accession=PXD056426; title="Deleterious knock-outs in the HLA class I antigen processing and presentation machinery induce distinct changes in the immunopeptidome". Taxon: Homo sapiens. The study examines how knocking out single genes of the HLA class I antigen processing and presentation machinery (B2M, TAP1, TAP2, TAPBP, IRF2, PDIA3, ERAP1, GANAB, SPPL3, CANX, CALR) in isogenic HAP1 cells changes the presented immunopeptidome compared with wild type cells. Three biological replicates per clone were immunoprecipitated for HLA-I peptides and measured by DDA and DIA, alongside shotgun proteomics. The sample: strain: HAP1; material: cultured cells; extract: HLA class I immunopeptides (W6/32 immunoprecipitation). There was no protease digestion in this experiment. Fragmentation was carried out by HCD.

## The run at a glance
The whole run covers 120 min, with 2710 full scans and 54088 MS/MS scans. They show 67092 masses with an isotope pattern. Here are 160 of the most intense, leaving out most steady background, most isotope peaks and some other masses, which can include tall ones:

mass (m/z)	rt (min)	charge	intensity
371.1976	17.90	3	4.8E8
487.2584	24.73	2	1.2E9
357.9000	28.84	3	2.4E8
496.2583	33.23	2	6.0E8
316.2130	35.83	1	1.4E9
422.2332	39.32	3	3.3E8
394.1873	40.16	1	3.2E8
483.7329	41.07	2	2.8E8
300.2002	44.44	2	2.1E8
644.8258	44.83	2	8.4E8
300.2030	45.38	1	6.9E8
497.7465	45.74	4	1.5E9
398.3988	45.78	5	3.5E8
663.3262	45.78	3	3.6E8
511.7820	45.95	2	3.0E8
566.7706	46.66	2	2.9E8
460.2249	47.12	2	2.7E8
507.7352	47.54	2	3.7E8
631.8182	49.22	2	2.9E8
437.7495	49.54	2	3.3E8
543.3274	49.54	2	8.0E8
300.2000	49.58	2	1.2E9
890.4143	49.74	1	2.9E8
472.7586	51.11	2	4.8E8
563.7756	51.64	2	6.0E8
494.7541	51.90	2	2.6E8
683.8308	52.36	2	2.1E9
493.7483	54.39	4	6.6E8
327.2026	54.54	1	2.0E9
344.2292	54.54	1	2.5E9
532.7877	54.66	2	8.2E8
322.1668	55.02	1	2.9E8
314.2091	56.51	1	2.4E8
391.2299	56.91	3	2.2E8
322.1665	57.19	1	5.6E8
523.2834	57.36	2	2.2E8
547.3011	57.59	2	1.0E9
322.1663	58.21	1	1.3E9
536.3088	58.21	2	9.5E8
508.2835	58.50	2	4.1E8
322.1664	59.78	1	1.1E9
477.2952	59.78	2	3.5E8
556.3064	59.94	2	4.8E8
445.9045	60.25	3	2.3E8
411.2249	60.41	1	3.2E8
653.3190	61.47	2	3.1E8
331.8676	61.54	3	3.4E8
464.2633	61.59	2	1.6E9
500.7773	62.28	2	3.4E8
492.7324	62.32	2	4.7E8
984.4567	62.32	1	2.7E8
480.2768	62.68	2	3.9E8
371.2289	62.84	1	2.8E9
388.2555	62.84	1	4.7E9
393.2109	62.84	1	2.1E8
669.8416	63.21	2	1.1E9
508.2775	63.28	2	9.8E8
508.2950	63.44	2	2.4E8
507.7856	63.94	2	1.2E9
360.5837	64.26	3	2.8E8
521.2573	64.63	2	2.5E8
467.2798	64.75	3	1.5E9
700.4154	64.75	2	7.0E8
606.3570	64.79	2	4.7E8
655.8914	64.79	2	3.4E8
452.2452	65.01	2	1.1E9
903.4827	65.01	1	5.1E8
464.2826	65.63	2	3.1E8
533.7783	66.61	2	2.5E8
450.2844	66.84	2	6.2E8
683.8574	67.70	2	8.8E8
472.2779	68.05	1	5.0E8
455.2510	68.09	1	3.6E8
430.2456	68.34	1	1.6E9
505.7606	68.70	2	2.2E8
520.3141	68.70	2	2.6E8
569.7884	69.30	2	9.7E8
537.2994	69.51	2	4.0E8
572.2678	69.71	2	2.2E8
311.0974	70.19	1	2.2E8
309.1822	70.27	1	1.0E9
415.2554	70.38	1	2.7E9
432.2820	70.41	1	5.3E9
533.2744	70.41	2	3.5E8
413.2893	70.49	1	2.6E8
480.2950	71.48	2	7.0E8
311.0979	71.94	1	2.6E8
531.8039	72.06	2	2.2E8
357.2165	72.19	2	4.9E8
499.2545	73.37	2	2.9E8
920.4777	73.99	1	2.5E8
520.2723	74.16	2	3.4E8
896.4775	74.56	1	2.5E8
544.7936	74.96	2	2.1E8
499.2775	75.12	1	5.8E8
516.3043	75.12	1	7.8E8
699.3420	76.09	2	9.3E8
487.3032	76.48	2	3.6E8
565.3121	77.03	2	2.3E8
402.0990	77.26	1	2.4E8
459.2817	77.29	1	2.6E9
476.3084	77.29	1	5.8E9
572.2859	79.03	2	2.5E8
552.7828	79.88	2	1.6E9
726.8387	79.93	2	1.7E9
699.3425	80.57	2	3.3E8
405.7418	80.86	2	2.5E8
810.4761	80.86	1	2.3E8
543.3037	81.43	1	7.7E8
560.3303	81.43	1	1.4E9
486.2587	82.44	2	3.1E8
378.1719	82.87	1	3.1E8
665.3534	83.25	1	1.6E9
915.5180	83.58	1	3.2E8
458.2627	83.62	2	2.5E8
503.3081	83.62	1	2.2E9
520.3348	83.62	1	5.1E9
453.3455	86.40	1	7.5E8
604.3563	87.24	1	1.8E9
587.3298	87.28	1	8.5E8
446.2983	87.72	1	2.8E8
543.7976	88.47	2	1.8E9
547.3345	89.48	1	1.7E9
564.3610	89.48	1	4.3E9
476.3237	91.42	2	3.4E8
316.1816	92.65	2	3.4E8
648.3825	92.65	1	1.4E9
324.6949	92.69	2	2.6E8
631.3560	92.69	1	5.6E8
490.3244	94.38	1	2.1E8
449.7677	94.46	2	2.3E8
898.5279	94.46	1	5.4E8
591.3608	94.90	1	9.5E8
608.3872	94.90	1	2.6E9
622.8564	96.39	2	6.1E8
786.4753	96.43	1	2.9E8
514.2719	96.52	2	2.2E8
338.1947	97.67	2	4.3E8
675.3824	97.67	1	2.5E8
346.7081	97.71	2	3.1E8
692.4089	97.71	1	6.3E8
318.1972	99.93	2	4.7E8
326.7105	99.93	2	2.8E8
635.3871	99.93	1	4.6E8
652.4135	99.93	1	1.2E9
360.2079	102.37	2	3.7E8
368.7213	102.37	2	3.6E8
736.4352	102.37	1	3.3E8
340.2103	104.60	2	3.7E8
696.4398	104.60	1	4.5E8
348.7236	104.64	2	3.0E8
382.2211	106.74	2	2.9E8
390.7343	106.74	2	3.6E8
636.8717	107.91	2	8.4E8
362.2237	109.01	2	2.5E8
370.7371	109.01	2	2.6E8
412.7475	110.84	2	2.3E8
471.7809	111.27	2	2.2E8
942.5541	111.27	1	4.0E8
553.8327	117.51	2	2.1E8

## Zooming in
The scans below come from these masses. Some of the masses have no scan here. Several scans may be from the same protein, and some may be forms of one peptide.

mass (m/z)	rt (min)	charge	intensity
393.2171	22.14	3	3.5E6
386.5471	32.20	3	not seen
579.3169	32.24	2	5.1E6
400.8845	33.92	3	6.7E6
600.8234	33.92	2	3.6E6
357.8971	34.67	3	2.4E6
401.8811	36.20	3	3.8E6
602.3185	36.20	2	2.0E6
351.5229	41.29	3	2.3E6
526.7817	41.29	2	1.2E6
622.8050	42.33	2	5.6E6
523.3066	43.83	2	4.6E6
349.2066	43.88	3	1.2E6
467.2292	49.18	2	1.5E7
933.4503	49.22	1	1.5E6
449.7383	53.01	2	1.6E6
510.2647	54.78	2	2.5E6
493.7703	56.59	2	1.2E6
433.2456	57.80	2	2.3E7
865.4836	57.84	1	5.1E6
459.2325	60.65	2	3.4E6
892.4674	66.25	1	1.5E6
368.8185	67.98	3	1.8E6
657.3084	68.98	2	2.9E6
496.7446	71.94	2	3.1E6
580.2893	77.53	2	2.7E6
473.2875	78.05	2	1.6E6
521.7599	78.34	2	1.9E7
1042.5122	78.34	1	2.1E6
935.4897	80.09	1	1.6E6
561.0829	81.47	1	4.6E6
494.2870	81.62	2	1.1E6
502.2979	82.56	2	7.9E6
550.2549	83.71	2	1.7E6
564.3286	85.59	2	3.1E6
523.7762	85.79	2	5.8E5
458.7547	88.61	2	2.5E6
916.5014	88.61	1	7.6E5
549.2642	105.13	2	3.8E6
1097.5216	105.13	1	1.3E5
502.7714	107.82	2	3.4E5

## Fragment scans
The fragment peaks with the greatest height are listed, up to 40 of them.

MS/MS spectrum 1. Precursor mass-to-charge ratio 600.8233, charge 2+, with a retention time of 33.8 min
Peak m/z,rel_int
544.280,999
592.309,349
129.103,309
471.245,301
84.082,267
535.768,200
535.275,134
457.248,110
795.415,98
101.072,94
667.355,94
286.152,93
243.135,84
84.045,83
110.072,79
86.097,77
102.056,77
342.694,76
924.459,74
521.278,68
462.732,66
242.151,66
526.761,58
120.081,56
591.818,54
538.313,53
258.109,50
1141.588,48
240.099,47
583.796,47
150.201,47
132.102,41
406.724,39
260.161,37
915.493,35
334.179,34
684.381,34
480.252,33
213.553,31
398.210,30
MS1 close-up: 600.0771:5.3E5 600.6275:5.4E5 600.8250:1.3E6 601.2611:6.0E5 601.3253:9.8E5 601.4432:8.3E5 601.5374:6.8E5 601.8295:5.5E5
Proposed sequence: RERLEQEQL
Reliability: 99%
Peak labels: 84.045 = imm(E-H2O), 86.097 = imm(L/I), 101.072 = imm(Q), 102.056 = imm(E), 132.102 = y1, 240.099 = internal EQ-H2O, 242.151 = y2-H2O, 243.135 = y2-NH3, 258.109 = internal EQ, 260.161 = y2, 286.152 = b2, 334.179 = b5-NH3++, 342.694 = b5++, 398.210 = b6-NH3++, 406.724 = b6++, 462.732 = b7-NH3++, 471.245 = b7++, 526.761 = b8-NH3++, 535.275 = b8++, 538.313 = b4-NH3, 591.818 = parent-H2O++, 592.309 = parent-NH3++, 667.355 = b5-NH3, 684.381 = b5, 795.415 = b6-NH3, 915.493 = y7, 924.459 = b7-NH3

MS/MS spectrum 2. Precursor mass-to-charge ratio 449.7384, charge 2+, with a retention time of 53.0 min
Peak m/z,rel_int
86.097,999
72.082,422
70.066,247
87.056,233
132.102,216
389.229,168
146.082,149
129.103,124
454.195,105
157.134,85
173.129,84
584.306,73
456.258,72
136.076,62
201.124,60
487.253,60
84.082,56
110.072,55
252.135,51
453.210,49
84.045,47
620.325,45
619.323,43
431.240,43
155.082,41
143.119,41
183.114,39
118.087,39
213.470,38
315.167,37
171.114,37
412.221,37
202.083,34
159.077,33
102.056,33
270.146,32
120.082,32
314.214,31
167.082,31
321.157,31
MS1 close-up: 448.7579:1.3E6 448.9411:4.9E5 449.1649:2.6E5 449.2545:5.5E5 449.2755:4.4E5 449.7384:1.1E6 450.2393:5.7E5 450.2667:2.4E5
Proposed sequence: ISNPPGSNL
Reliability: 95%
Peak labels: 70.066 = imm(P), 86.097 = imm(L/I), 87.056 = imm(N), 132.102 = y1, 155.082 = internal PG, 173.129 = a2, 183.114 = b2-H2O, 201.124 = b2, 202.083 = internal SN, 252.135 = internal PPG, 315.167 = b3, 412.221 = b4, 453.210 = internal PPGSN, 487.253 = y5, 584.306 = y6

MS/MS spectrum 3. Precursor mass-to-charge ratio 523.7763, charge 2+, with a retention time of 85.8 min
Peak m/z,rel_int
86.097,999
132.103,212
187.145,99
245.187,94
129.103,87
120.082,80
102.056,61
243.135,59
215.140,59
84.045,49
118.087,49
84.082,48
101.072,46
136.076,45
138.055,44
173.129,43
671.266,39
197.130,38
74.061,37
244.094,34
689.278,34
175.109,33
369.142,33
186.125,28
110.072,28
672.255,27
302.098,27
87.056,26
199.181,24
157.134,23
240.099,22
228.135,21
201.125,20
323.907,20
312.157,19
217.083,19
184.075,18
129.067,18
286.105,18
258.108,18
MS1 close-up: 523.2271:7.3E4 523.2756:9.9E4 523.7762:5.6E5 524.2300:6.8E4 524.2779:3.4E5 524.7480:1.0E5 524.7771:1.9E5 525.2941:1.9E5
Proposed sequence: QEQSDTILL
Reliability: 98%
Peak labels: 74.061 = imm(T), 84.045 = imm(E-H2O), 86.097 = imm(L/I), 101.072 = a1, 102.056 = imm(E), 132.103 = y1, 187.145 = internal TI-CO, 197.130 = internal TI-H2O, 215.140 = internal TI, 217.083 = internal DT, 240.099 = b2-H2O, 245.187 = y2, 258.108 = b2, 369.142 = b3-NH3, 671.266 = b6-H2O, 672.255 = b6-NH3, 689.278 = b6

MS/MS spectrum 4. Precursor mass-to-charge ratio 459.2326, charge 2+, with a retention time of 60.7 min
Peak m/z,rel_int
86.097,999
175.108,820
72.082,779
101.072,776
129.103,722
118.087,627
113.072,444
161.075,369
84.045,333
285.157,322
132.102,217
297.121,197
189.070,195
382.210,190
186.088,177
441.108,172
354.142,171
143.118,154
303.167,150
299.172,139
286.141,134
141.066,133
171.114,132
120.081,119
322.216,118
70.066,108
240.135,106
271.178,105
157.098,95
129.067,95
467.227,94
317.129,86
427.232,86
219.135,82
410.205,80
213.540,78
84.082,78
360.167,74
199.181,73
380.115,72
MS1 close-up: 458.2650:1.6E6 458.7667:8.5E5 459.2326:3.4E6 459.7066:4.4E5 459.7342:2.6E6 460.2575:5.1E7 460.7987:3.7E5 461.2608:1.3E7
Proposed sequence: GMQGAGIQGV
Reliability: 99%
Peak labels: 72.082 = imm(V), 84.045 = imm(Q-NH3), 86.097 = imm(L/I), 101.072 = imm(Q), 118.087 = y1, 129.067 = internal GA, 143.118 = internal GI-CO, 157.098 = y2-H2O, 161.075 = a2, 171.114 = internal GI, 175.108 = y2, 186.088 = internal QG, 189.070 = b2, 285.157 = y3-H2O, 286.141 = y3-NH3, 299.172 = internal GIQ, 303.167 = y3, 317.129 = b3

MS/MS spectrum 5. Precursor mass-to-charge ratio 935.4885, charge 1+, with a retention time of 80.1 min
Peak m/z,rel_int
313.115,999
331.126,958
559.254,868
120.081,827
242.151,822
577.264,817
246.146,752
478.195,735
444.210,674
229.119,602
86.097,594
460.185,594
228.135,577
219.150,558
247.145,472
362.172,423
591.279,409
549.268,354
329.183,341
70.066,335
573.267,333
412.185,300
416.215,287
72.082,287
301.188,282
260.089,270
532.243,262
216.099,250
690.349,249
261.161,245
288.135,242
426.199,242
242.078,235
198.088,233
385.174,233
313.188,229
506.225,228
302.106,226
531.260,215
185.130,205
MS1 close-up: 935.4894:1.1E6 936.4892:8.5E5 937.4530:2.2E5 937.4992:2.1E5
Proposed sequence: FVDGSAIQV
Reliability: 95%
Peak labels: 72.082 = imm(V), 86.097 = imm(L/I), 120.081 = imm(F), 198.088 = internal GSA-H2O, 216.099 = internal GSA, 219.150 = a2, 228.135 = y2-H2O, 242.078 = internal DGS-H2O, 246.146 = y2, 247.145 = b2, 260.089 = internal DGS, 313.188 = internal AIQ, 329.183 = internal GSAI, 331.126 = internal DGSA, 362.172 = b3, 506.225 = b5, 549.268 = a6, 559.254 = b6-H2O, 577.264 = b6, 690.349 = b7

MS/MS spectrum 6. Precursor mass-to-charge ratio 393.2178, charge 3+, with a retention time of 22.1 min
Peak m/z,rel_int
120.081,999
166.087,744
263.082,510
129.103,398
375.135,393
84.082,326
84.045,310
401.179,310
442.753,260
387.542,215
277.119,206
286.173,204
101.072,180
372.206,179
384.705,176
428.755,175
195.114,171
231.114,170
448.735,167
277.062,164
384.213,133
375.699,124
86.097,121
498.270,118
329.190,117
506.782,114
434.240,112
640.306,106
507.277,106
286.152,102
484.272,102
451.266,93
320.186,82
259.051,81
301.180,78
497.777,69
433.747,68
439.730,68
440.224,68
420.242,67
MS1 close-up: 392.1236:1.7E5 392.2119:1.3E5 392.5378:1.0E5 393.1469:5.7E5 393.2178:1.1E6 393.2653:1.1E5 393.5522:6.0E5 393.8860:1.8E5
Proposed sequence: REDKKQVQF
Reliability: 99%
Peak labels: 84.045 = imm(E-H2O), 84.082 = imm(K-NH3), 101.072 = imm(Q), 120.081 = imm(F), 166.087 = y1, 277.119 = y2-NH3, 286.152 = b2, 320.186 = b5-H2O++, 329.190 = b5++, 384.213 = b6-H2O++, 384.705 = b6-NH3++, 387.542 = parent-NH3+++, 401.179 = b3, 433.747 = b7-H2O++, 434.240 = b7-NH3++, 442.753 = b7++, 497.777 = b8-H2O++, 498.270 = b8-NH3++, 506.782 = b8++

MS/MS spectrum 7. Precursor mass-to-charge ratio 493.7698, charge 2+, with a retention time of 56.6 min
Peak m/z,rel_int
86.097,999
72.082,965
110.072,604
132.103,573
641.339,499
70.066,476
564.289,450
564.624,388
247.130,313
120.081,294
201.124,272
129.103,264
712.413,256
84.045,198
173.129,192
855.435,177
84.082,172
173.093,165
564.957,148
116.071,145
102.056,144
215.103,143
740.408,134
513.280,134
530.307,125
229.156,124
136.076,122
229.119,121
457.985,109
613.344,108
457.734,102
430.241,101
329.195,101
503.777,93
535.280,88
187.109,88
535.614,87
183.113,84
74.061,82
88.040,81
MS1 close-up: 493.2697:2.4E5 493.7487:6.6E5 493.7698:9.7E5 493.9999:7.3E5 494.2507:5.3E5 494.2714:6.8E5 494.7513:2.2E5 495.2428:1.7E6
Proposed sequence: RELGGQVDL
Reliability: 95%
Peak labels: 72.082 = imm(V), 84.045 = imm(E-H2O), 86.097 = imm(L/I), 88.040 = imm(D), 102.056 = imm(E), 132.103 = y1, 187.109 = internal VD-CO, 215.103 = internal VD, 229.119 = y2-H2O, 247.130 = y2, 513.280 = b5, 613.344 = a6, 641.339 = b6, 712.413 = a7, 740.408 = b7, 855.435 = b8

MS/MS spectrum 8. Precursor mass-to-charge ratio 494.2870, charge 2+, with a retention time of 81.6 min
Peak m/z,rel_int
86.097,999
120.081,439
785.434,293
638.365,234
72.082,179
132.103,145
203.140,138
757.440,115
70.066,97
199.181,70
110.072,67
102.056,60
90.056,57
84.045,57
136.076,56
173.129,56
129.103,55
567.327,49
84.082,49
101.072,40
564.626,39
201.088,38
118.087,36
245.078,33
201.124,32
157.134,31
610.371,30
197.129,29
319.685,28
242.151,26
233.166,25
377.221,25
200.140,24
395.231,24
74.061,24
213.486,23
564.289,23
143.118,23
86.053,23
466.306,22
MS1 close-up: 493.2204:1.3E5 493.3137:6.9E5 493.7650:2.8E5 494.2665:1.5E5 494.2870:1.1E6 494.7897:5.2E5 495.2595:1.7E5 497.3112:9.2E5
Proposed sequence: RLPEAAFLA
Reliability: 95%
Peak labels: 70.066 = imm(P), 84.045 = imm(E-H2O), 86.097 = imm(L/I), 90.056 = y1, 102.056 = imm(E), 120.081 = imm(F), 201.088 = internal EA, 203.140 = y2, 319.685 = b6++, 567.327 = b5, 610.371 = a6, 638.365 = b6, 757.440 = a7, 785.434 = b7

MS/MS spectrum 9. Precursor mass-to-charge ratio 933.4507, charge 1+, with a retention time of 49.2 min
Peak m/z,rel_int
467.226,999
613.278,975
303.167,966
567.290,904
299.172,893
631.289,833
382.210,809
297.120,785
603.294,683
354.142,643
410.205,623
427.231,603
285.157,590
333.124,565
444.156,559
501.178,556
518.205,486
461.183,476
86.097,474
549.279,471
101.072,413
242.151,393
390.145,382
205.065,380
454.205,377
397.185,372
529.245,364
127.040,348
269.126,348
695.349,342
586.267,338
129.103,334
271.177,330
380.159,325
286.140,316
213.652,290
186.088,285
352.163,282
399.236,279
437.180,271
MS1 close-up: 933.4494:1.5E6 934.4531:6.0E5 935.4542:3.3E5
Compared with scan 4, the neutral mass is about 15.99 Da heavier. Recurring here: that scan's y3. Shifted by that mass: that scan's b2 to 205.065, b3 to 333.124.
Proposed sequence: GM(+15.99)QGAGIQGV
Reliability: 99%
Peak labels: 86.097 = imm(L/I), 101.072 = imm(Q), 186.088 = internal GAG, 205.065 = b2, 242.151 = internal AGI, 269.126 = b3-CH4SO, 285.157 = y3-H2O, 299.172 = internal GIQ, 303.167 = y3, 333.124 = b3, 390.145 = b4, 397.185 = b5-CH4SO, 444.156 = b5-NH3, 454.205 = b6-CH4SO, 461.183 = b5, 501.178 = b6-NH3, 518.205 = b6, 567.290 = b7-CH4SO, 603.294 = a7, 613.278 = b7-H2O, 631.289 = b7, 695.349 = b8-CH4SO

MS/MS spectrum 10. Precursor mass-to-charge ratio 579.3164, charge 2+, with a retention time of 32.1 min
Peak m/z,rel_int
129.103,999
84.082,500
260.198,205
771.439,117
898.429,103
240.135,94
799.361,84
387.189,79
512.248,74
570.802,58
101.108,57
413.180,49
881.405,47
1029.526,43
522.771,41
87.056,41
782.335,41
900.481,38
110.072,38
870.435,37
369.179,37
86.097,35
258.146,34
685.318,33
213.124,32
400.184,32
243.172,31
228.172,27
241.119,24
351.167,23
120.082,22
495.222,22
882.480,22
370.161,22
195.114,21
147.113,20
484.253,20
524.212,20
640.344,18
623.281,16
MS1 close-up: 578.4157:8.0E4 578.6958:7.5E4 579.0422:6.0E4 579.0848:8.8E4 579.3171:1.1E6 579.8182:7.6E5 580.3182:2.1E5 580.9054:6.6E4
Proposed sequence: KEEPSNNVKL
Reliability: 99%
Peak labels: 84.082 = imm(K-NH3), 86.097 = imm(L/I), 87.056 = imm(N), 101.108 = a1, 240.135 = b2-H2O, 241.119 = b2-NH3, 243.172 = y2-NH3, 258.146 = b2, 260.198 = y2, 369.179 = b3-H2O, 370.161 = b3-NH3, 387.189 = b3, 400.184 = b7++, 413.180 = internal PSNN, 512.248 = internal PSNNV, 570.802 = parent-NH3++, 640.344 = internal PSNNVK, 685.318 = b6, 771.439 = y7, 782.335 = b7-NH3, 799.361 = b7, 870.435 = a8, 881.405 = b8-NH3, 898.429 = b8, 900.481 = y8, 1029.526 = y9

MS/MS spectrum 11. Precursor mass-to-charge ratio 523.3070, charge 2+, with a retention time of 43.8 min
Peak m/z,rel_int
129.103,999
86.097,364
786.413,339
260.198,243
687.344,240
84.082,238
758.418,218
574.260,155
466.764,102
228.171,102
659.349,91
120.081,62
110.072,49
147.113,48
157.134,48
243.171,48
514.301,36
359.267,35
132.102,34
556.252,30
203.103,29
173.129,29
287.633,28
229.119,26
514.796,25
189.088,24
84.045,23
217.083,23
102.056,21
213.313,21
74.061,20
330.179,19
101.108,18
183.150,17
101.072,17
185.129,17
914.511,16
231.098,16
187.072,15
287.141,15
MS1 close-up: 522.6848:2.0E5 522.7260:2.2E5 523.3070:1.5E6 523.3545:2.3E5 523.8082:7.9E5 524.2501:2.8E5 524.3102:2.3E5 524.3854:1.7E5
Proposed sequence: RESNSIVKI
Reliability: 98%
Peak labels: 84.045 = imm(E-H2O), 84.082 = imm(K-NH3), 86.097 = imm(L/I), 101.108 = imm(K), 102.056 = imm(E), 132.102 = y1, 189.088 = internal ES-CO, 217.083 = internal ES, 228.171 = internal VK, 243.171 = y2-NH3, 260.198 = y2, 287.633 = b5++, 359.267 = y3, 514.301 = parent-H2O++, 514.796 = parent-NH3++, 556.252 = b5-H2O, 574.260 = b5, 659.349 = a6, 687.344 = b6, 758.418 = a7, 786.413 = b7, 914.511 = b8

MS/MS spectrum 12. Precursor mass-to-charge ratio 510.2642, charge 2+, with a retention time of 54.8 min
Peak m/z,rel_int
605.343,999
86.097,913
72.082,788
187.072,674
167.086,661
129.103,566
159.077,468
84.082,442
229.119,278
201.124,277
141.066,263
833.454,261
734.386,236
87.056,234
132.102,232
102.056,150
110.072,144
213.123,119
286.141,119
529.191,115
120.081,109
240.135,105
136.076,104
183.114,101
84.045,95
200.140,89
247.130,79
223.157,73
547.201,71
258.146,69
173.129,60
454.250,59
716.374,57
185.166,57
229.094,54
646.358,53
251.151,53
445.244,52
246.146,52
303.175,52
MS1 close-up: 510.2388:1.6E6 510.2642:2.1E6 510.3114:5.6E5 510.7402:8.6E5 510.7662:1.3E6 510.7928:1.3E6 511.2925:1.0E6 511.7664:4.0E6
Proposed sequence: GEVEPRGYL
Reliability: 99%
Peak labels: 72.082 = imm(V), 84.045 = imm(E-H2O), 86.097 = imm(L/I), 102.056 = imm(E), 132.102 = y1, 136.076 = imm(Y), 159.077 = a2, 187.072 = b2, 201.124 = internal EV-CO, 229.119 = internal EV, 258.146 = a3, 286.141 = b3, 303.175 = y5++, 605.343 = y5, 716.374 = y6-H2O, 734.386 = y6, 833.454 = y7

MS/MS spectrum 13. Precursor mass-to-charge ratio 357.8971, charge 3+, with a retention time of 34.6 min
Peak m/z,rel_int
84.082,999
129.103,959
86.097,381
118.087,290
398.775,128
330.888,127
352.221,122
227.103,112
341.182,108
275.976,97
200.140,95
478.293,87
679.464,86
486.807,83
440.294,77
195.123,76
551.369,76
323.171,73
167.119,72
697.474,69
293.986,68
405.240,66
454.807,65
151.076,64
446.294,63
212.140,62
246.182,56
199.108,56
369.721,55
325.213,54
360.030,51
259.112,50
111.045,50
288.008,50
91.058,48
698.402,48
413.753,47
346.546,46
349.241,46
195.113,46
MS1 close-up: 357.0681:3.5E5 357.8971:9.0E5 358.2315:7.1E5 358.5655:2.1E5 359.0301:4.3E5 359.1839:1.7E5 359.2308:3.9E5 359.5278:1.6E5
Proposed sequence: KM(+15.99)PRLIAKV
Reliability: 90%
Peak labels: 84.082 = imm(K-NH3), 86.097 = imm(L/I), 118.087 = y1, 212.140 = b2-CH4SO, 246.182 = y2, 259.112 = b2-NH3, 352.221 = parent-NH3+++, 369.721 = b6-NH3++, 398.775 = y7++, 405.240 = b7-NH3++, 413.753 = b7++, 551.369 = internal PRLIA, 679.464 = internal PRLIAK

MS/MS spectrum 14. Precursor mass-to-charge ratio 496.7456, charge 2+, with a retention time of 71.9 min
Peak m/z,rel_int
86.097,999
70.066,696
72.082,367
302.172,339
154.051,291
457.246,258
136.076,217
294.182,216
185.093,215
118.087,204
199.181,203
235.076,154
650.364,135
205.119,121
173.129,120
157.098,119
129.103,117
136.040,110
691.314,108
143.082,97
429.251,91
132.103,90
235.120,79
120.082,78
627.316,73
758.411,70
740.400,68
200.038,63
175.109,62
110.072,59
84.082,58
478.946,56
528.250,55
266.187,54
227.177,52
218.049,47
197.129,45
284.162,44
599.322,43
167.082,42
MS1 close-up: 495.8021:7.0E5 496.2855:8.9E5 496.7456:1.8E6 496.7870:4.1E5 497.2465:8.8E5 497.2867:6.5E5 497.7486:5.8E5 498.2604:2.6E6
Proposed sequence: SM(+15.99)PPVYPSV
Reliability: 99%
Peak labels: 70.066 = imm(P), 72.082 = imm(V), 118.087 = y1, 136.076 = imm(Y), 205.119 = y2, 235.076 = b2, 284.162 = y3-H2O, 294.182 = internal PPV, 302.172 = y3, 457.246 = internal PPVY, 528.250 = b5, 627.316 = b6-CH4SO, 691.314 = b6, 740.400 = y7-H2O, 758.411 = y7

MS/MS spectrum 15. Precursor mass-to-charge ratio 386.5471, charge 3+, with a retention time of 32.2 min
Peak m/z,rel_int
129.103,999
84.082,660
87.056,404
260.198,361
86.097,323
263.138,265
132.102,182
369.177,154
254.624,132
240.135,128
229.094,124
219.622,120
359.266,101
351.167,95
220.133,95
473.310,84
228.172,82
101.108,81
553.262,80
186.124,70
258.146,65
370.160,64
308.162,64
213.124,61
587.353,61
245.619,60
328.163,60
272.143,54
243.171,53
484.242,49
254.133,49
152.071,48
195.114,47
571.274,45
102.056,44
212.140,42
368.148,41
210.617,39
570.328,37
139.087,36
Proposed sequence: KEEPSNNVKL
Reliability: 99%
Peak labels: 84.082 = imm(K-NH3), 86.097 = imm(L/I), 87.056 = imm(N), 101.108 = a1, 102.056 = imm(E), 132.102 = y1, 240.135 = b2-H2O, 243.171 = y2-NH3, 258.146 = b2, 260.198 = y2, 328.163 = internal NNV, 359.266 = y3, 369.177 = b3-H2O, 370.160 = b3-NH3, 473.310 = y4, 484.242 = b4, 553.262 = b5-H2O, 570.328 = y5-NH3, 571.274 = b5, 587.353 = y5

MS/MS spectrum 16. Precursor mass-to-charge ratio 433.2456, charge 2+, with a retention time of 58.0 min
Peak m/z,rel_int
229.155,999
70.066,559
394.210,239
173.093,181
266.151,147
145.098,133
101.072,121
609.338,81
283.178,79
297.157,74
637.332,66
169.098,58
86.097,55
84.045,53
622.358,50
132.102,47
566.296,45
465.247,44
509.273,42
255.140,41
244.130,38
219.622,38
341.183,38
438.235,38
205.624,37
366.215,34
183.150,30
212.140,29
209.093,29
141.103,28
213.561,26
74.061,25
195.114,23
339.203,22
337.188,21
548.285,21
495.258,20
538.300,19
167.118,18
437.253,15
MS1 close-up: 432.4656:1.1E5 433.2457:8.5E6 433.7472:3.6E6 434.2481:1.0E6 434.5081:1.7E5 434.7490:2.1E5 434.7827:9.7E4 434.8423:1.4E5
Proposed sequence: TAAPPAQPL
Reliability: 99%
Peak labels: 70.066 = imm(P), 74.061 = a1, 84.045 = imm(Q-NH3), 86.097 = imm(L/I), 101.072 = imm(Q), 132.102 = y1, 141.103 = internal AP-CO, 145.098 = a2, 167.118 = internal PP-CO, 169.098 = internal AP, 173.093 = b2, 195.114 = internal PP, 229.155 = y2, 244.130 = b3, 266.151 = internal APP, 297.157 = internal PAQ, 337.188 = internal AAPP, 339.203 = y3-H2O, 341.183 = b4, 394.210 = internal PPAQ, 438.235 = b5, 509.273 = b6, 609.338 = a7, 622.358 = y6, 637.332 = b7

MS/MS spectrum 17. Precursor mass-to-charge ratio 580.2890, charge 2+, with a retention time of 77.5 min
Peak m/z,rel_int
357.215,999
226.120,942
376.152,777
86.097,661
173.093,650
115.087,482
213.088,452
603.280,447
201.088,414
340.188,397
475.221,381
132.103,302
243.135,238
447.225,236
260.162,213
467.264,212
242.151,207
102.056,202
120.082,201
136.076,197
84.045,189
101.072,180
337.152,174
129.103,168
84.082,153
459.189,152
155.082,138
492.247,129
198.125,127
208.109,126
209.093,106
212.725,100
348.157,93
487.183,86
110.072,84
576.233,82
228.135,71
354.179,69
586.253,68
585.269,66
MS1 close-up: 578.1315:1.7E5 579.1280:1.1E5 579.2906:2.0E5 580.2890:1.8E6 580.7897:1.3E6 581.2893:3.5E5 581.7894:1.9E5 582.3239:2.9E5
Proposed sequence: AEPDYVQPQL
Reliability: 99%
Peak labels: 84.045 = imm(E-H2O), 86.097 = imm(L/I), 101.072 = imm(Q), 102.056 = imm(E), 132.103 = y1, 136.076 = imm(Y), 173.093 = a2, 201.088 = b2, 242.151 = y2-H2O, 243.135 = y2-NH3, 260.162 = y2, 340.188 = y3-NH3, 354.179 = internal QPQ, 357.215 = y3, 376.152 = internal PDY, 467.264 = y4-H2O, 475.221 = internal PDYV, 576.233 = b5, 603.280 = internal PDYVQ

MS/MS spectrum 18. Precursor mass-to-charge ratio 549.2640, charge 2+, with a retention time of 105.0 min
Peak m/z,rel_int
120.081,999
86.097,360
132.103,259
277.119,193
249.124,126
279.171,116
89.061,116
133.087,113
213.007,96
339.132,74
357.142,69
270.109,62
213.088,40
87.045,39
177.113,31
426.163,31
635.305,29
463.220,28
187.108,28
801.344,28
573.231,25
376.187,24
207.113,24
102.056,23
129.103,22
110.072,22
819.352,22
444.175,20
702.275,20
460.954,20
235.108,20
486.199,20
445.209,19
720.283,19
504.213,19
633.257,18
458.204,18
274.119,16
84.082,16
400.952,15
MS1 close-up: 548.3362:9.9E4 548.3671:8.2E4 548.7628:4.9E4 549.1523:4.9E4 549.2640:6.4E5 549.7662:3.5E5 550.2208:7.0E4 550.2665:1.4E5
Proposed sequence: FEVSPDGSFL
Reliability: 99%
Peak labels: 86.097 = imm(L/I), 102.056 = imm(E), 120.081 = imm(F), 132.103 = y1, 187.108 = internal VS, 207.113 = internal SF-CO, 213.088 = internal PD, 235.108 = internal SF, 249.124 = a2, 270.109 = internal PDG, 277.119 = b2, 279.171 = y2, 357.142 = internal SPDG, 376.187 = b3, 445.209 = b4-H2O, 463.220 = b4, 504.213 = internal PDGSF, 635.305 = y6, 801.344 = b8-H2O, 819.352 = b8

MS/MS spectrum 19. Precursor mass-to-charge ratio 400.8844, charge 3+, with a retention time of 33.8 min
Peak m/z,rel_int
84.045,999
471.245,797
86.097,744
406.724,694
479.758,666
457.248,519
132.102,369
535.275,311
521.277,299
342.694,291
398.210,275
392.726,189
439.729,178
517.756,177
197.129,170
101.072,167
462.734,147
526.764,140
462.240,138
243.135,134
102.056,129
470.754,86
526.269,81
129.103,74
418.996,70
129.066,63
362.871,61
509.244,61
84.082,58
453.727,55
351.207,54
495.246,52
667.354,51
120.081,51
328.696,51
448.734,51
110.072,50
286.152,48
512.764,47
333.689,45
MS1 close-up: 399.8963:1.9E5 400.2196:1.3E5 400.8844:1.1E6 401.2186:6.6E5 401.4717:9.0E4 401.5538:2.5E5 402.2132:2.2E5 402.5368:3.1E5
Same neutral mass as scan 1, in a different charge state and at about the same time. Shared peaks include that scan's b2, b5++, b6++, b7++, b8++ and y1.
Proposed sequence: RERLEQEQL
Reliability: 90%
Also possible: ERLREQQEI [10%]
Peak labels under the best match: 84.045 = imm(E-H2O), 86.097 = imm(L/I), 101.072 = imm(Q), 102.056 = imm(E), 132.102 = y1, 243.135 = y2-NH3, 286.152 = b2, 333.689 = b5-H2O++, 342.694 = b5++, 398.210 = b6-NH3++, 406.724 = b6++, 462.240 = b7-H2O++, 462.734 = b7-NH3++, 471.245 = b7++, 526.269 = b8-H2O++, 526.764 = b8-NH3++, 535.275 = b8++, 667.354 = b5-NH3

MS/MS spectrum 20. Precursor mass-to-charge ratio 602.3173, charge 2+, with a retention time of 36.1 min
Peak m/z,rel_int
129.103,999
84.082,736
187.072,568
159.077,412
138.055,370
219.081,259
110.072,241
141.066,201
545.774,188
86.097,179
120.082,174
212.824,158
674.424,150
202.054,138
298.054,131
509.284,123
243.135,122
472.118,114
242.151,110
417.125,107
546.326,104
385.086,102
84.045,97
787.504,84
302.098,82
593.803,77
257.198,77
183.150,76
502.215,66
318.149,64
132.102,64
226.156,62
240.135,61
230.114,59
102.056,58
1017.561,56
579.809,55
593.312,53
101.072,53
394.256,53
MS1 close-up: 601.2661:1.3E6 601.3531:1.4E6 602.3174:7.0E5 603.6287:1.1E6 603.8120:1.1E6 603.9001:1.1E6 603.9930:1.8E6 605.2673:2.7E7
Proposed sequence: GEDDLKKGTQL
Reliability: 99%
Peak labels: 84.045 = imm(E-H2O), 84.082 = imm(K-NH3), 86.097 = imm(L/I), 101.072 = imm(Q), 102.056 = imm(E), 132.102 = y1, 159.077 = a2, 187.072 = b2, 242.151 = y2-H2O, 243.135 = y2-NH3, 302.098 = b3, 394.256 = y7++, 417.125 = b4, 509.284 = y9++, 546.326 = y5, 593.312 = parent-H2O++, 593.803 = parent-NH3++, 674.424 = y6, 787.504 = y7, 1017.561 = y9

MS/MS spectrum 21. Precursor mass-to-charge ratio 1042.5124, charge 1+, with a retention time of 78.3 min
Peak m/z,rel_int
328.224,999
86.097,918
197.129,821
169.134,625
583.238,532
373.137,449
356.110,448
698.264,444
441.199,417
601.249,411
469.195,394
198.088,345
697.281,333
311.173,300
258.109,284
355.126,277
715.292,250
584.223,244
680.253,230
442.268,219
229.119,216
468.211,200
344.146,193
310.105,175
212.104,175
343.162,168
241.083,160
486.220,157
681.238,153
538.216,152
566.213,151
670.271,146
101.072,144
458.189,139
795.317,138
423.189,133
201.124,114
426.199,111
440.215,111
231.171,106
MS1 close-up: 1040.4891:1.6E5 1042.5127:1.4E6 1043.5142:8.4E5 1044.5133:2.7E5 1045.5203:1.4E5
Proposed sequence: QEDLDNPVL
Reliability: 99%
Peak labels: 86.097 = imm(L/I), 101.072 = a1, 169.134 = internal PV-CO, 197.129 = internal PV, 201.124 = internal DL-CO, 212.104 = internal NP, 229.119 = internal DL, 231.171 = y2, 258.109 = b2, 311.173 = internal NPV, 328.224 = y3, 343.162 = internal LDN, 344.146 = internal DLD, 373.137 = b3, 426.199 = internal DNPV, 440.215 = internal LDNP, 442.268 = y4, 458.189 = internal DLDN, 468.211 = b4-H2O, 469.195 = b4-NH3, 486.220 = b4, 583.238 = b5-H2O, 584.223 = b5-NH3, 601.249 = b5, 697.281 = b6-H2O, 698.264 = b6-NH3, 715.292 = b6, 795.317 = b7-NH3

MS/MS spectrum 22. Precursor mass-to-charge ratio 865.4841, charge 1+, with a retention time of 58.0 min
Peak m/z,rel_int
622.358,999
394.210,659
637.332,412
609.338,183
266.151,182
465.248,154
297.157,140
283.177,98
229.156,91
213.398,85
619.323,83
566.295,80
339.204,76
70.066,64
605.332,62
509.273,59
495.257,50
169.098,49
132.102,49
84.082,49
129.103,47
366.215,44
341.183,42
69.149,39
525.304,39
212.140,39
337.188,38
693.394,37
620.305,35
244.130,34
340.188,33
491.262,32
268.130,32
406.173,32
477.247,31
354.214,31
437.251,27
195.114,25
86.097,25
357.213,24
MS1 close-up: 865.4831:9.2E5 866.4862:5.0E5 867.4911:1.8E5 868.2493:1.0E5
Same neutral mass as scan 16, at another charge and at about the same time. Shared peaks include scan 16's b3, b4, b6, b7, y1, y2 and y6.
Proposed sequence: TAAPPAQPL
Reliability: 99%
Peak labels: 70.066 = imm(P), 86.097 = imm(L/I), 132.102 = y1, 169.098 = internal AP, 195.114 = internal PP, 229.156 = y2, 244.130 = b3, 266.151 = internal APP, 297.157 = internal PAQ, 337.188 = internal AAPP, 339.204 = y3-H2O, 341.183 = b4, 357.213 = y3, 394.210 = internal PPAQ, 491.262 = b6-H2O, 509.273 = b6, 525.304 = y5, 605.332 = y6-NH3, 609.338 = a7, 619.323 = b7-H2O, 620.305 = b7-NH3, 622.358 = y6, 637.332 = b7, 693.394 = y7

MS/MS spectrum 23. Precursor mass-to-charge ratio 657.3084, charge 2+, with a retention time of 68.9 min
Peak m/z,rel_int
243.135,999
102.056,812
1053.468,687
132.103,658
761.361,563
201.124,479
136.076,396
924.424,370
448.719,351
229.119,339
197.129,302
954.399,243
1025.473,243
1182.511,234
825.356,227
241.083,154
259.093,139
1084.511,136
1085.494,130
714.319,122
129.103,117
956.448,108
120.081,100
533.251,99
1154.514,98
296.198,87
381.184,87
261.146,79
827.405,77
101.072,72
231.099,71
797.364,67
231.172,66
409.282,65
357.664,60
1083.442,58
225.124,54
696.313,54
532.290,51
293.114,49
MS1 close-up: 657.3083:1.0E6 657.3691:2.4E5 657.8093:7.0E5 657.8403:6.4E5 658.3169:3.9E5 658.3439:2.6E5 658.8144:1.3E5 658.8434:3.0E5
Proposed sequence: VEFRNDYEEL
Reliability: 99%
Peak labels: 102.056 = imm(E), 120.081 = imm(F), 132.103 = y1, 136.076 = imm(Y), 201.124 = a2, 229.119 = b2, 231.099 = internal EE-CO, 241.083 = internal EE-H2O, 243.135 = y2-H2O, 259.093 = internal EE, 261.146 = y2, 293.114 = internal YE, 381.184 = b6++, 532.290 = b4, 533.251 = internal FRND, 761.361 = b6, 924.424 = b7, 1025.473 = a8, 1053.468 = b8, 1085.494 = y8, 1154.514 = a9, 1182.511 = b9

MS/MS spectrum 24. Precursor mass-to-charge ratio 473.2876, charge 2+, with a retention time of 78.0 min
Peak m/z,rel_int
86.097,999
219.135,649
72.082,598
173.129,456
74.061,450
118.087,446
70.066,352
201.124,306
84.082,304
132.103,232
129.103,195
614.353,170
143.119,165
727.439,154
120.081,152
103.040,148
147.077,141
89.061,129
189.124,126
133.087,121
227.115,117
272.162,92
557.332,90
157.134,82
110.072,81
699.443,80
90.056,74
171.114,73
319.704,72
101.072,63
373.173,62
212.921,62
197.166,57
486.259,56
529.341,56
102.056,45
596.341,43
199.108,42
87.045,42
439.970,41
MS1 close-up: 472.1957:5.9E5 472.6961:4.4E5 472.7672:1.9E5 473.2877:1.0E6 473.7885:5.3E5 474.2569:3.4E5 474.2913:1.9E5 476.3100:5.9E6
Proposed sequence: KLSDIGITV
Reliability: 99%
Peak labels: 72.082 = imm(V), 74.061 = imm(T), 84.082 = imm(K-NH3), 86.097 = imm(L/I), 118.087 = y1, 143.119 = internal IG-CO, 171.114 = internal IG, 201.124 = y2-H2O, 219.135 = y2, 272.162 = internal GIT, 373.173 = internal SDIG, 529.341 = a5, 557.332 = b5, 596.341 = b6-H2O, 614.353 = b6, 699.443 = a7, 727.439 = b7

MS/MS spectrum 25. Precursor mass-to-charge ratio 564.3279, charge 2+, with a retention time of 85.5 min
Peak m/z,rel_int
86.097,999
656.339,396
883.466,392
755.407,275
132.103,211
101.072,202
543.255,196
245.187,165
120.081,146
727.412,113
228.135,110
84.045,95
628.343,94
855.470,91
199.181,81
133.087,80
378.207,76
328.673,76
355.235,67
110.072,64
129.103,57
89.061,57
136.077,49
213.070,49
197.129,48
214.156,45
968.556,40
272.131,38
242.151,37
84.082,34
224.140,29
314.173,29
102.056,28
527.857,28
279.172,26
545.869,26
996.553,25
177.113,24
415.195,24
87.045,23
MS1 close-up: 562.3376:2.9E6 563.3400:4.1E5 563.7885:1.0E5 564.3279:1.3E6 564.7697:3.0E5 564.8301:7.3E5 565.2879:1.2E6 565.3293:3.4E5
Proposed sequence: REEQIVQLL
Reliability: 99%
Peak labels: 84.045 = imm(E-H2O), 86.097 = imm(L/I), 101.072 = imm(Q), 102.056 = imm(E), 132.103 = y1, 214.156 = internal QI-CO, 228.135 = internal VQ, 242.151 = internal QI, 245.187 = y2, 272.131 = b4++, 328.673 = b5++, 355.235 = y3-H2O, 378.207 = b6++, 415.195 = b3, 543.255 = b4, 628.343 = a5, 656.339 = b5, 727.412 = a6, 755.407 = b6, 855.470 = a7, 883.466 = b7, 968.556 = a8, 996.553 = b8

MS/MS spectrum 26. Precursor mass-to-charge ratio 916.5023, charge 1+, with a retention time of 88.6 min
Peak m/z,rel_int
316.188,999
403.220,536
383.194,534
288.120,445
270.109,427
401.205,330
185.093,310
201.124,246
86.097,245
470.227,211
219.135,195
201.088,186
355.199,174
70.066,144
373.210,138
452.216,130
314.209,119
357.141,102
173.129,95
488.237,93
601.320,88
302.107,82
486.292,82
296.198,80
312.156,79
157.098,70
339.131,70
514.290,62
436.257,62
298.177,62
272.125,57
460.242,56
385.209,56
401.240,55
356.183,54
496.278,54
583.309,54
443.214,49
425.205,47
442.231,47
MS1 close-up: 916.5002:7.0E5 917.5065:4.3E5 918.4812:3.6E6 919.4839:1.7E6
Proposed sequence: AESIISPSL
Reliability: 99%
Peak labels: 70.066 = imm(P), 86.097 = imm(L/I), 157.098 = internal SP-CO, 185.093 = internal SP, 201.088 = b2, 201.124 = y2-H2O, 219.135 = y2, 272.125 = internal SPS, 288.120 = b3, 296.198 = internal SII-H2O, 298.177 = y3-H2O, 314.209 = internal SII, 316.188 = y3, 373.210 = a4, 383.194 = b4-H2O, 385.209 = y4-H2O, 401.205 = b4, 401.240 = internal SIIS, 403.220 = y4, 486.292 = a5, 496.278 = b5-H2O, 514.290 = b5, 583.309 = b6-H2O, 601.320 = b6

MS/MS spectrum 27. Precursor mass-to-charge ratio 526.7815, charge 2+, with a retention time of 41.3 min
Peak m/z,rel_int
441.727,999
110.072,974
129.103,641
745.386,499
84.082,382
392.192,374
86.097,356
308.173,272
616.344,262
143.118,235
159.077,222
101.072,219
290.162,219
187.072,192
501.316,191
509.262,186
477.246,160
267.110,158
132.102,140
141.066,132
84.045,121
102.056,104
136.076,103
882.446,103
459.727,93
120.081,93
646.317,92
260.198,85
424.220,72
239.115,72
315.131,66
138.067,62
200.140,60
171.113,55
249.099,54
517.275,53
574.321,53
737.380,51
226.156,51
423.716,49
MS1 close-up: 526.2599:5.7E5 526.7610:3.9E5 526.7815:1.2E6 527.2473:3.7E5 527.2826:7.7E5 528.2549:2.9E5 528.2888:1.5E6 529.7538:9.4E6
Proposed sequence: GLHEDLNRV
Reliability: 99%
Peak labels: 84.045 = imm(E-H2O), 86.097 = imm(L/I), 102.056 = imm(E), 110.072 = imm(H), 143.118 = a2, 171.113 = b2, 239.115 = internal HE-CO, 249.099 = internal HE-H2O, 267.110 = internal HE, 290.162 = b3-H2O, 308.173 = b3, 441.727 = y7++, 459.727 = b8-NH3++, 501.316 = y4, 616.344 = y5, 745.386 = y6, 882.446 = y7

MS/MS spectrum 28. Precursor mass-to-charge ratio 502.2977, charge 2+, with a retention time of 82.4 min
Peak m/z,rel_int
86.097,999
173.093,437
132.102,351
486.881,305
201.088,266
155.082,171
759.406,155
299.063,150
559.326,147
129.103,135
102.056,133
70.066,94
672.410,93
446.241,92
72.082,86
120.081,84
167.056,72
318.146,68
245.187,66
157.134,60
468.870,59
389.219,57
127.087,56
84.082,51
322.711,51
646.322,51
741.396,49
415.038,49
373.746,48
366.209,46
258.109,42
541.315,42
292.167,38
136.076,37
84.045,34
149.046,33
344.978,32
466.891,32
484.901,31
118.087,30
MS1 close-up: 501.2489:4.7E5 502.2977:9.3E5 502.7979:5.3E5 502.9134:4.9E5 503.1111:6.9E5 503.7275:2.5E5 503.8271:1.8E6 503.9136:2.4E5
Proposed sequence: AEGPYKIIL
Reliability: 90%
Also possible: EAGIFQILL [5%]
Peak labels under the best match: 70.066 = imm(P), 84.045 = imm(E-H2O), 84.082 = imm(K-NH3), 86.097 = imm(L/I), 102.056 = imm(E), 127.087 = internal GP-CO, 132.102 = y1, 136.076 = imm(Y), 155.082 = internal GP, 173.093 = a2, 201.088 = b2, 245.187 = y2, 258.109 = b3, 292.167 = internal YK, 318.146 = internal GPY, 373.746 = y6++, 389.219 = internal PYK, 446.241 = internal GPYK, 646.322 = b6, 741.396 = b7-H2O, 759.406 = b7

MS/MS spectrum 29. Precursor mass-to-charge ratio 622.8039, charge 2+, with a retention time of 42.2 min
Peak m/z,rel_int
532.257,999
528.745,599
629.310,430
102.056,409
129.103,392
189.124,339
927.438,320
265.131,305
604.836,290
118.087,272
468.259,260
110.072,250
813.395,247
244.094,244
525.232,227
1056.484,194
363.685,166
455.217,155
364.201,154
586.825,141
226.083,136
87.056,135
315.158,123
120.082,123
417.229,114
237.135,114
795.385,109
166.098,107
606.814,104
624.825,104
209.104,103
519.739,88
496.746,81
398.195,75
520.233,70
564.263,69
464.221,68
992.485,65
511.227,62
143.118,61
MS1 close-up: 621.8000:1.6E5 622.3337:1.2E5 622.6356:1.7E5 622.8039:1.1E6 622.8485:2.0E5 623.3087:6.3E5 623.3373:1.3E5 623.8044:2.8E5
Proposed sequence: RLM(+15.99)DPPSNEAV
Reliability: 99%
Peak labels: 87.056 = imm(N), 102.056 = imm(E), 118.087 = y1, 189.124 = y2, 226.083 = internal NE-H2O, 244.094 = internal NE, 315.158 = b5++, 363.685 = b6++, 398.195 = b7-H2O++, 417.229 = b3, 455.217 = b8-H2O++, 464.221 = b8++, 468.259 = b4-CH4SO, 519.739 = b9-H2O++, 520.233 = b9-NH3++, 525.232 = internal PPSNE, 528.745 = b9++, 532.257 = b4, 564.263 = b10++, 629.310 = b5, 795.385 = b7-H2O, 813.395 = b7, 927.438 = b8, 992.485 = b9-CH4SO, 1056.484 = b9

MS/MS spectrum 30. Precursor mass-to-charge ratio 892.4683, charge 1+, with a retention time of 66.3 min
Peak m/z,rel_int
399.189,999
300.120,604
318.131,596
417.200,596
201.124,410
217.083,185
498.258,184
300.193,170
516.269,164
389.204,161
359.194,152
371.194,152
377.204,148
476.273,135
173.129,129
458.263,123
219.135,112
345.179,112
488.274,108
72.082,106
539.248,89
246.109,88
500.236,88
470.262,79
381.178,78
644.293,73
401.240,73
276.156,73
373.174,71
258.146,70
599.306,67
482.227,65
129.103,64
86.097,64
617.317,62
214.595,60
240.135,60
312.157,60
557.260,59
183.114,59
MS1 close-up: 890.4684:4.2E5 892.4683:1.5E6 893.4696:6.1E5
Proposed sequence: SETVVTGSL
Reliability: 99%
Peak labels: 72.082 = imm(V), 86.097 = imm(L/I), 201.124 = y2-H2O, 217.083 = b2, 219.135 = y2, 246.109 = internal TGS, 258.146 = y3-H2O, 276.156 = y3, 300.193 = internal TVV, 318.131 = b3, 345.179 = internal VTGS, 359.194 = y4-H2O, 377.204 = y4, 389.204 = a4, 399.189 = b4-H2O, 401.240 = internal TVVT, 417.200 = b4, 458.263 = y5-H2O, 476.273 = y5, 488.274 = a5, 498.258 = b5-H2O, 516.269 = b5, 599.306 = b6-H2O, 617.317 = b6

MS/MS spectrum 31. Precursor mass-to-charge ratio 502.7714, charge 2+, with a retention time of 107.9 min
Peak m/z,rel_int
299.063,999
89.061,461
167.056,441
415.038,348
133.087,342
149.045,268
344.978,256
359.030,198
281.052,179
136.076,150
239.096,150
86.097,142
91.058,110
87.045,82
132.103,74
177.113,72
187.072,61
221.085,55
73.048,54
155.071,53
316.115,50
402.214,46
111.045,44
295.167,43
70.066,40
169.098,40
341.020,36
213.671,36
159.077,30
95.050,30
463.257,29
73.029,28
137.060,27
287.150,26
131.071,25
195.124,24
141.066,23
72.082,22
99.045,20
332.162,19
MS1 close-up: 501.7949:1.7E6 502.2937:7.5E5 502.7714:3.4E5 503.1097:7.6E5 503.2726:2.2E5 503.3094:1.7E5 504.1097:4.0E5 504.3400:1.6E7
Proposed sequence: GEEILPAYL
Reliability: 90%
Peak labels: 70.066 = imm(P), 86.097 = imm(L/I), 132.103 = y1, 136.076 = imm(Y), 159.077 = a2, 187.072 = b2, 295.167 = y2, 316.115 = b3, 463.257 = y4

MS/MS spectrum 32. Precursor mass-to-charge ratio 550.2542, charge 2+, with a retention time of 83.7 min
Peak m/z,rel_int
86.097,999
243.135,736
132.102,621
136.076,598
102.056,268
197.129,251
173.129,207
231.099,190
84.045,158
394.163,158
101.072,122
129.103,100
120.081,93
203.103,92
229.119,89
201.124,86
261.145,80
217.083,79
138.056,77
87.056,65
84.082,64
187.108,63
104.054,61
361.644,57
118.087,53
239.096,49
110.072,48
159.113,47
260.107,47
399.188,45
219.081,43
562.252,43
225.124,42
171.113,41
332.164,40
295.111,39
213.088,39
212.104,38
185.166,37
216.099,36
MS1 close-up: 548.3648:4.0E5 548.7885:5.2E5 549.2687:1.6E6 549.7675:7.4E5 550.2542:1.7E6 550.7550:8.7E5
Proposed sequence: TEYMQSVEL
Reliability: 60%
Also possible: TEYQGM(+15.99)IEI [35%]
Peak labels under the best match: 84.045 = imm(E-H2O), 86.097 = imm(L/I), 101.072 = imm(Q), 102.056 = imm(E), 104.054 = imm(M), 132.102 = y1, 136.076 = imm(Y), 159.113 = internal SV-CO, 187.108 = internal SV, 201.124 = internal VE-CO, 203.103 = a2, 213.088 = b2-H2O, 216.099 = internal QS, 229.119 = internal VE, 231.099 = b2, 243.135 = y2-H2O, 260.107 = internal MQ, 261.145 = y2, 295.111 = internal YM, 394.163 = b3

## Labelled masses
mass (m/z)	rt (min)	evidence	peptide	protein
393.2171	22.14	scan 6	REDKKQVQF	POLA2
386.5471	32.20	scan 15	KEEPSNNVKL	KPNB1
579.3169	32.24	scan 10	KEEPSNNVKL	KPNB1
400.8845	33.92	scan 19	RERLEQEQL	ENAH
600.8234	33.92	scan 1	RERLEQEQL	ENAH
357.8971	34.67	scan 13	KM(+15.99)PRLIAKV	EIF5
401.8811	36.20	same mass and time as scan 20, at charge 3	GEDDLKKGTQL	COPS2
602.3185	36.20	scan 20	GEDDLKKGTQL	COPS2
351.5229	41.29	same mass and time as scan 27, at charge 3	GLHEDLNRV	USP11 (or a close relative)
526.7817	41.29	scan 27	GLHEDLNRV	USP11 (or a close relative)
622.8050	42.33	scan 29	RLM(+15.99)DPPSNEAV	DHX36
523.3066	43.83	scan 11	RESNSIVKI	COPB2
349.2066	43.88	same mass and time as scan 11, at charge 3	RESNSIVKI	COPB2
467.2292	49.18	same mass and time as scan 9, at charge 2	GM(+15.99)QGAGIQGV	CSTF2T
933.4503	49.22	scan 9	GM(+15.99)QGAGIQGV	CSTF2T
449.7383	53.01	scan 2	ISNPPGSNL	WNK1
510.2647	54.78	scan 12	GEVEPRGYL	CSTF2T (or a close relative)
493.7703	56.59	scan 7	RELGGQVDL	RNF215
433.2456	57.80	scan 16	TAAPPAQPL	BRD2
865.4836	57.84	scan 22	TAAPPAQPL	BRD2
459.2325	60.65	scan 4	GMQGAGIQGV	CSTF2T
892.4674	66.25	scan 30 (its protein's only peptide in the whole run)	SETVVTGSL	SKIC8 (rests on one peptide)
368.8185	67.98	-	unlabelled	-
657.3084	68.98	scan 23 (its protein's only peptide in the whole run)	VEFRNDYEEL	TRPC1 (rests on one peptide)
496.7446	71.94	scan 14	SM(+15.99)PPVYPSV	ANKHD1
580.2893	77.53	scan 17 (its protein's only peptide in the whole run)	AEPDYVQPQL	PHF12 (rests on one peptide)
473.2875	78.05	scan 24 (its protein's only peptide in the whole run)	KLSDIGITV	THAP9 (rests on one peptide)
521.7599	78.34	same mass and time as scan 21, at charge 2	QEDLDNPVL	ANKHD1
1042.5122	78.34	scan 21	QEDLDNPVL	ANKHD1
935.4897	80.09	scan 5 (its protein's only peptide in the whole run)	FVDGSAIQV	SPATS2L (rests on one peptide)
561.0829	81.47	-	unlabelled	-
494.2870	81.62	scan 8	RLPEAAFLA	COPB2
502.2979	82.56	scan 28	AEGPYKIIL	GANAB
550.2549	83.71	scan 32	TEYMQSVEL (uncertain)	KIF5A, if the peptide is right
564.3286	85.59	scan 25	REEQIVQLL	DHX36
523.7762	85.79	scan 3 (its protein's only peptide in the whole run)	QEQSDTILL	TSTD2 (rests on one peptide)
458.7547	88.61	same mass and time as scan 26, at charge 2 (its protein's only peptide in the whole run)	AESIISPSL	ZNF507 (rests on one peptide)
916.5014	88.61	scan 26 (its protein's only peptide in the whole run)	AESIISPSL	ZNF507 (rests on one peptide)
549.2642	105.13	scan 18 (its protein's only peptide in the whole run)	FEVSPDGSFL	UTP18 (rests on one peptide)
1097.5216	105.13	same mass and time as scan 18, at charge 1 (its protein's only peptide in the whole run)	FEVSPDGSFL	UTP18 (rests on one peptide)
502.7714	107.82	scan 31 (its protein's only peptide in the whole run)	GEEILPAYL	RALGAPB (rests on one peptide)

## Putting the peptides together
- Scans 4, 9 and 12: 2 peptides of Cleavage stimulation factor subunit 2 tau variant (CSTF2T, Q9H0L4). These scans cover residues 347-355 and 527-536 of its 616 residues. 1 of the peptides could also come from a close relative.
- Scans 8 and 11: 2 peptides of Coatomer subunit beta' (COPB2, P35606). These scans cover residues 406-414 and 750-758 of its 906 residues.
- Scans 14 and 21: 2 peptides of Ankyrin repeat and KH domain-containing protein 1 (ANKHD1, Q8IWZ3). These scans cover residues 110-118 and 1037-1045 of its 2542 residues.
- Scans 25 and 29: 2 peptides of ATP-dependent DNA/RNA helicase DHX36 (DHX36, Q9H2U1). These scans cover residues 91-99 and 657-667 of its 1008 residues.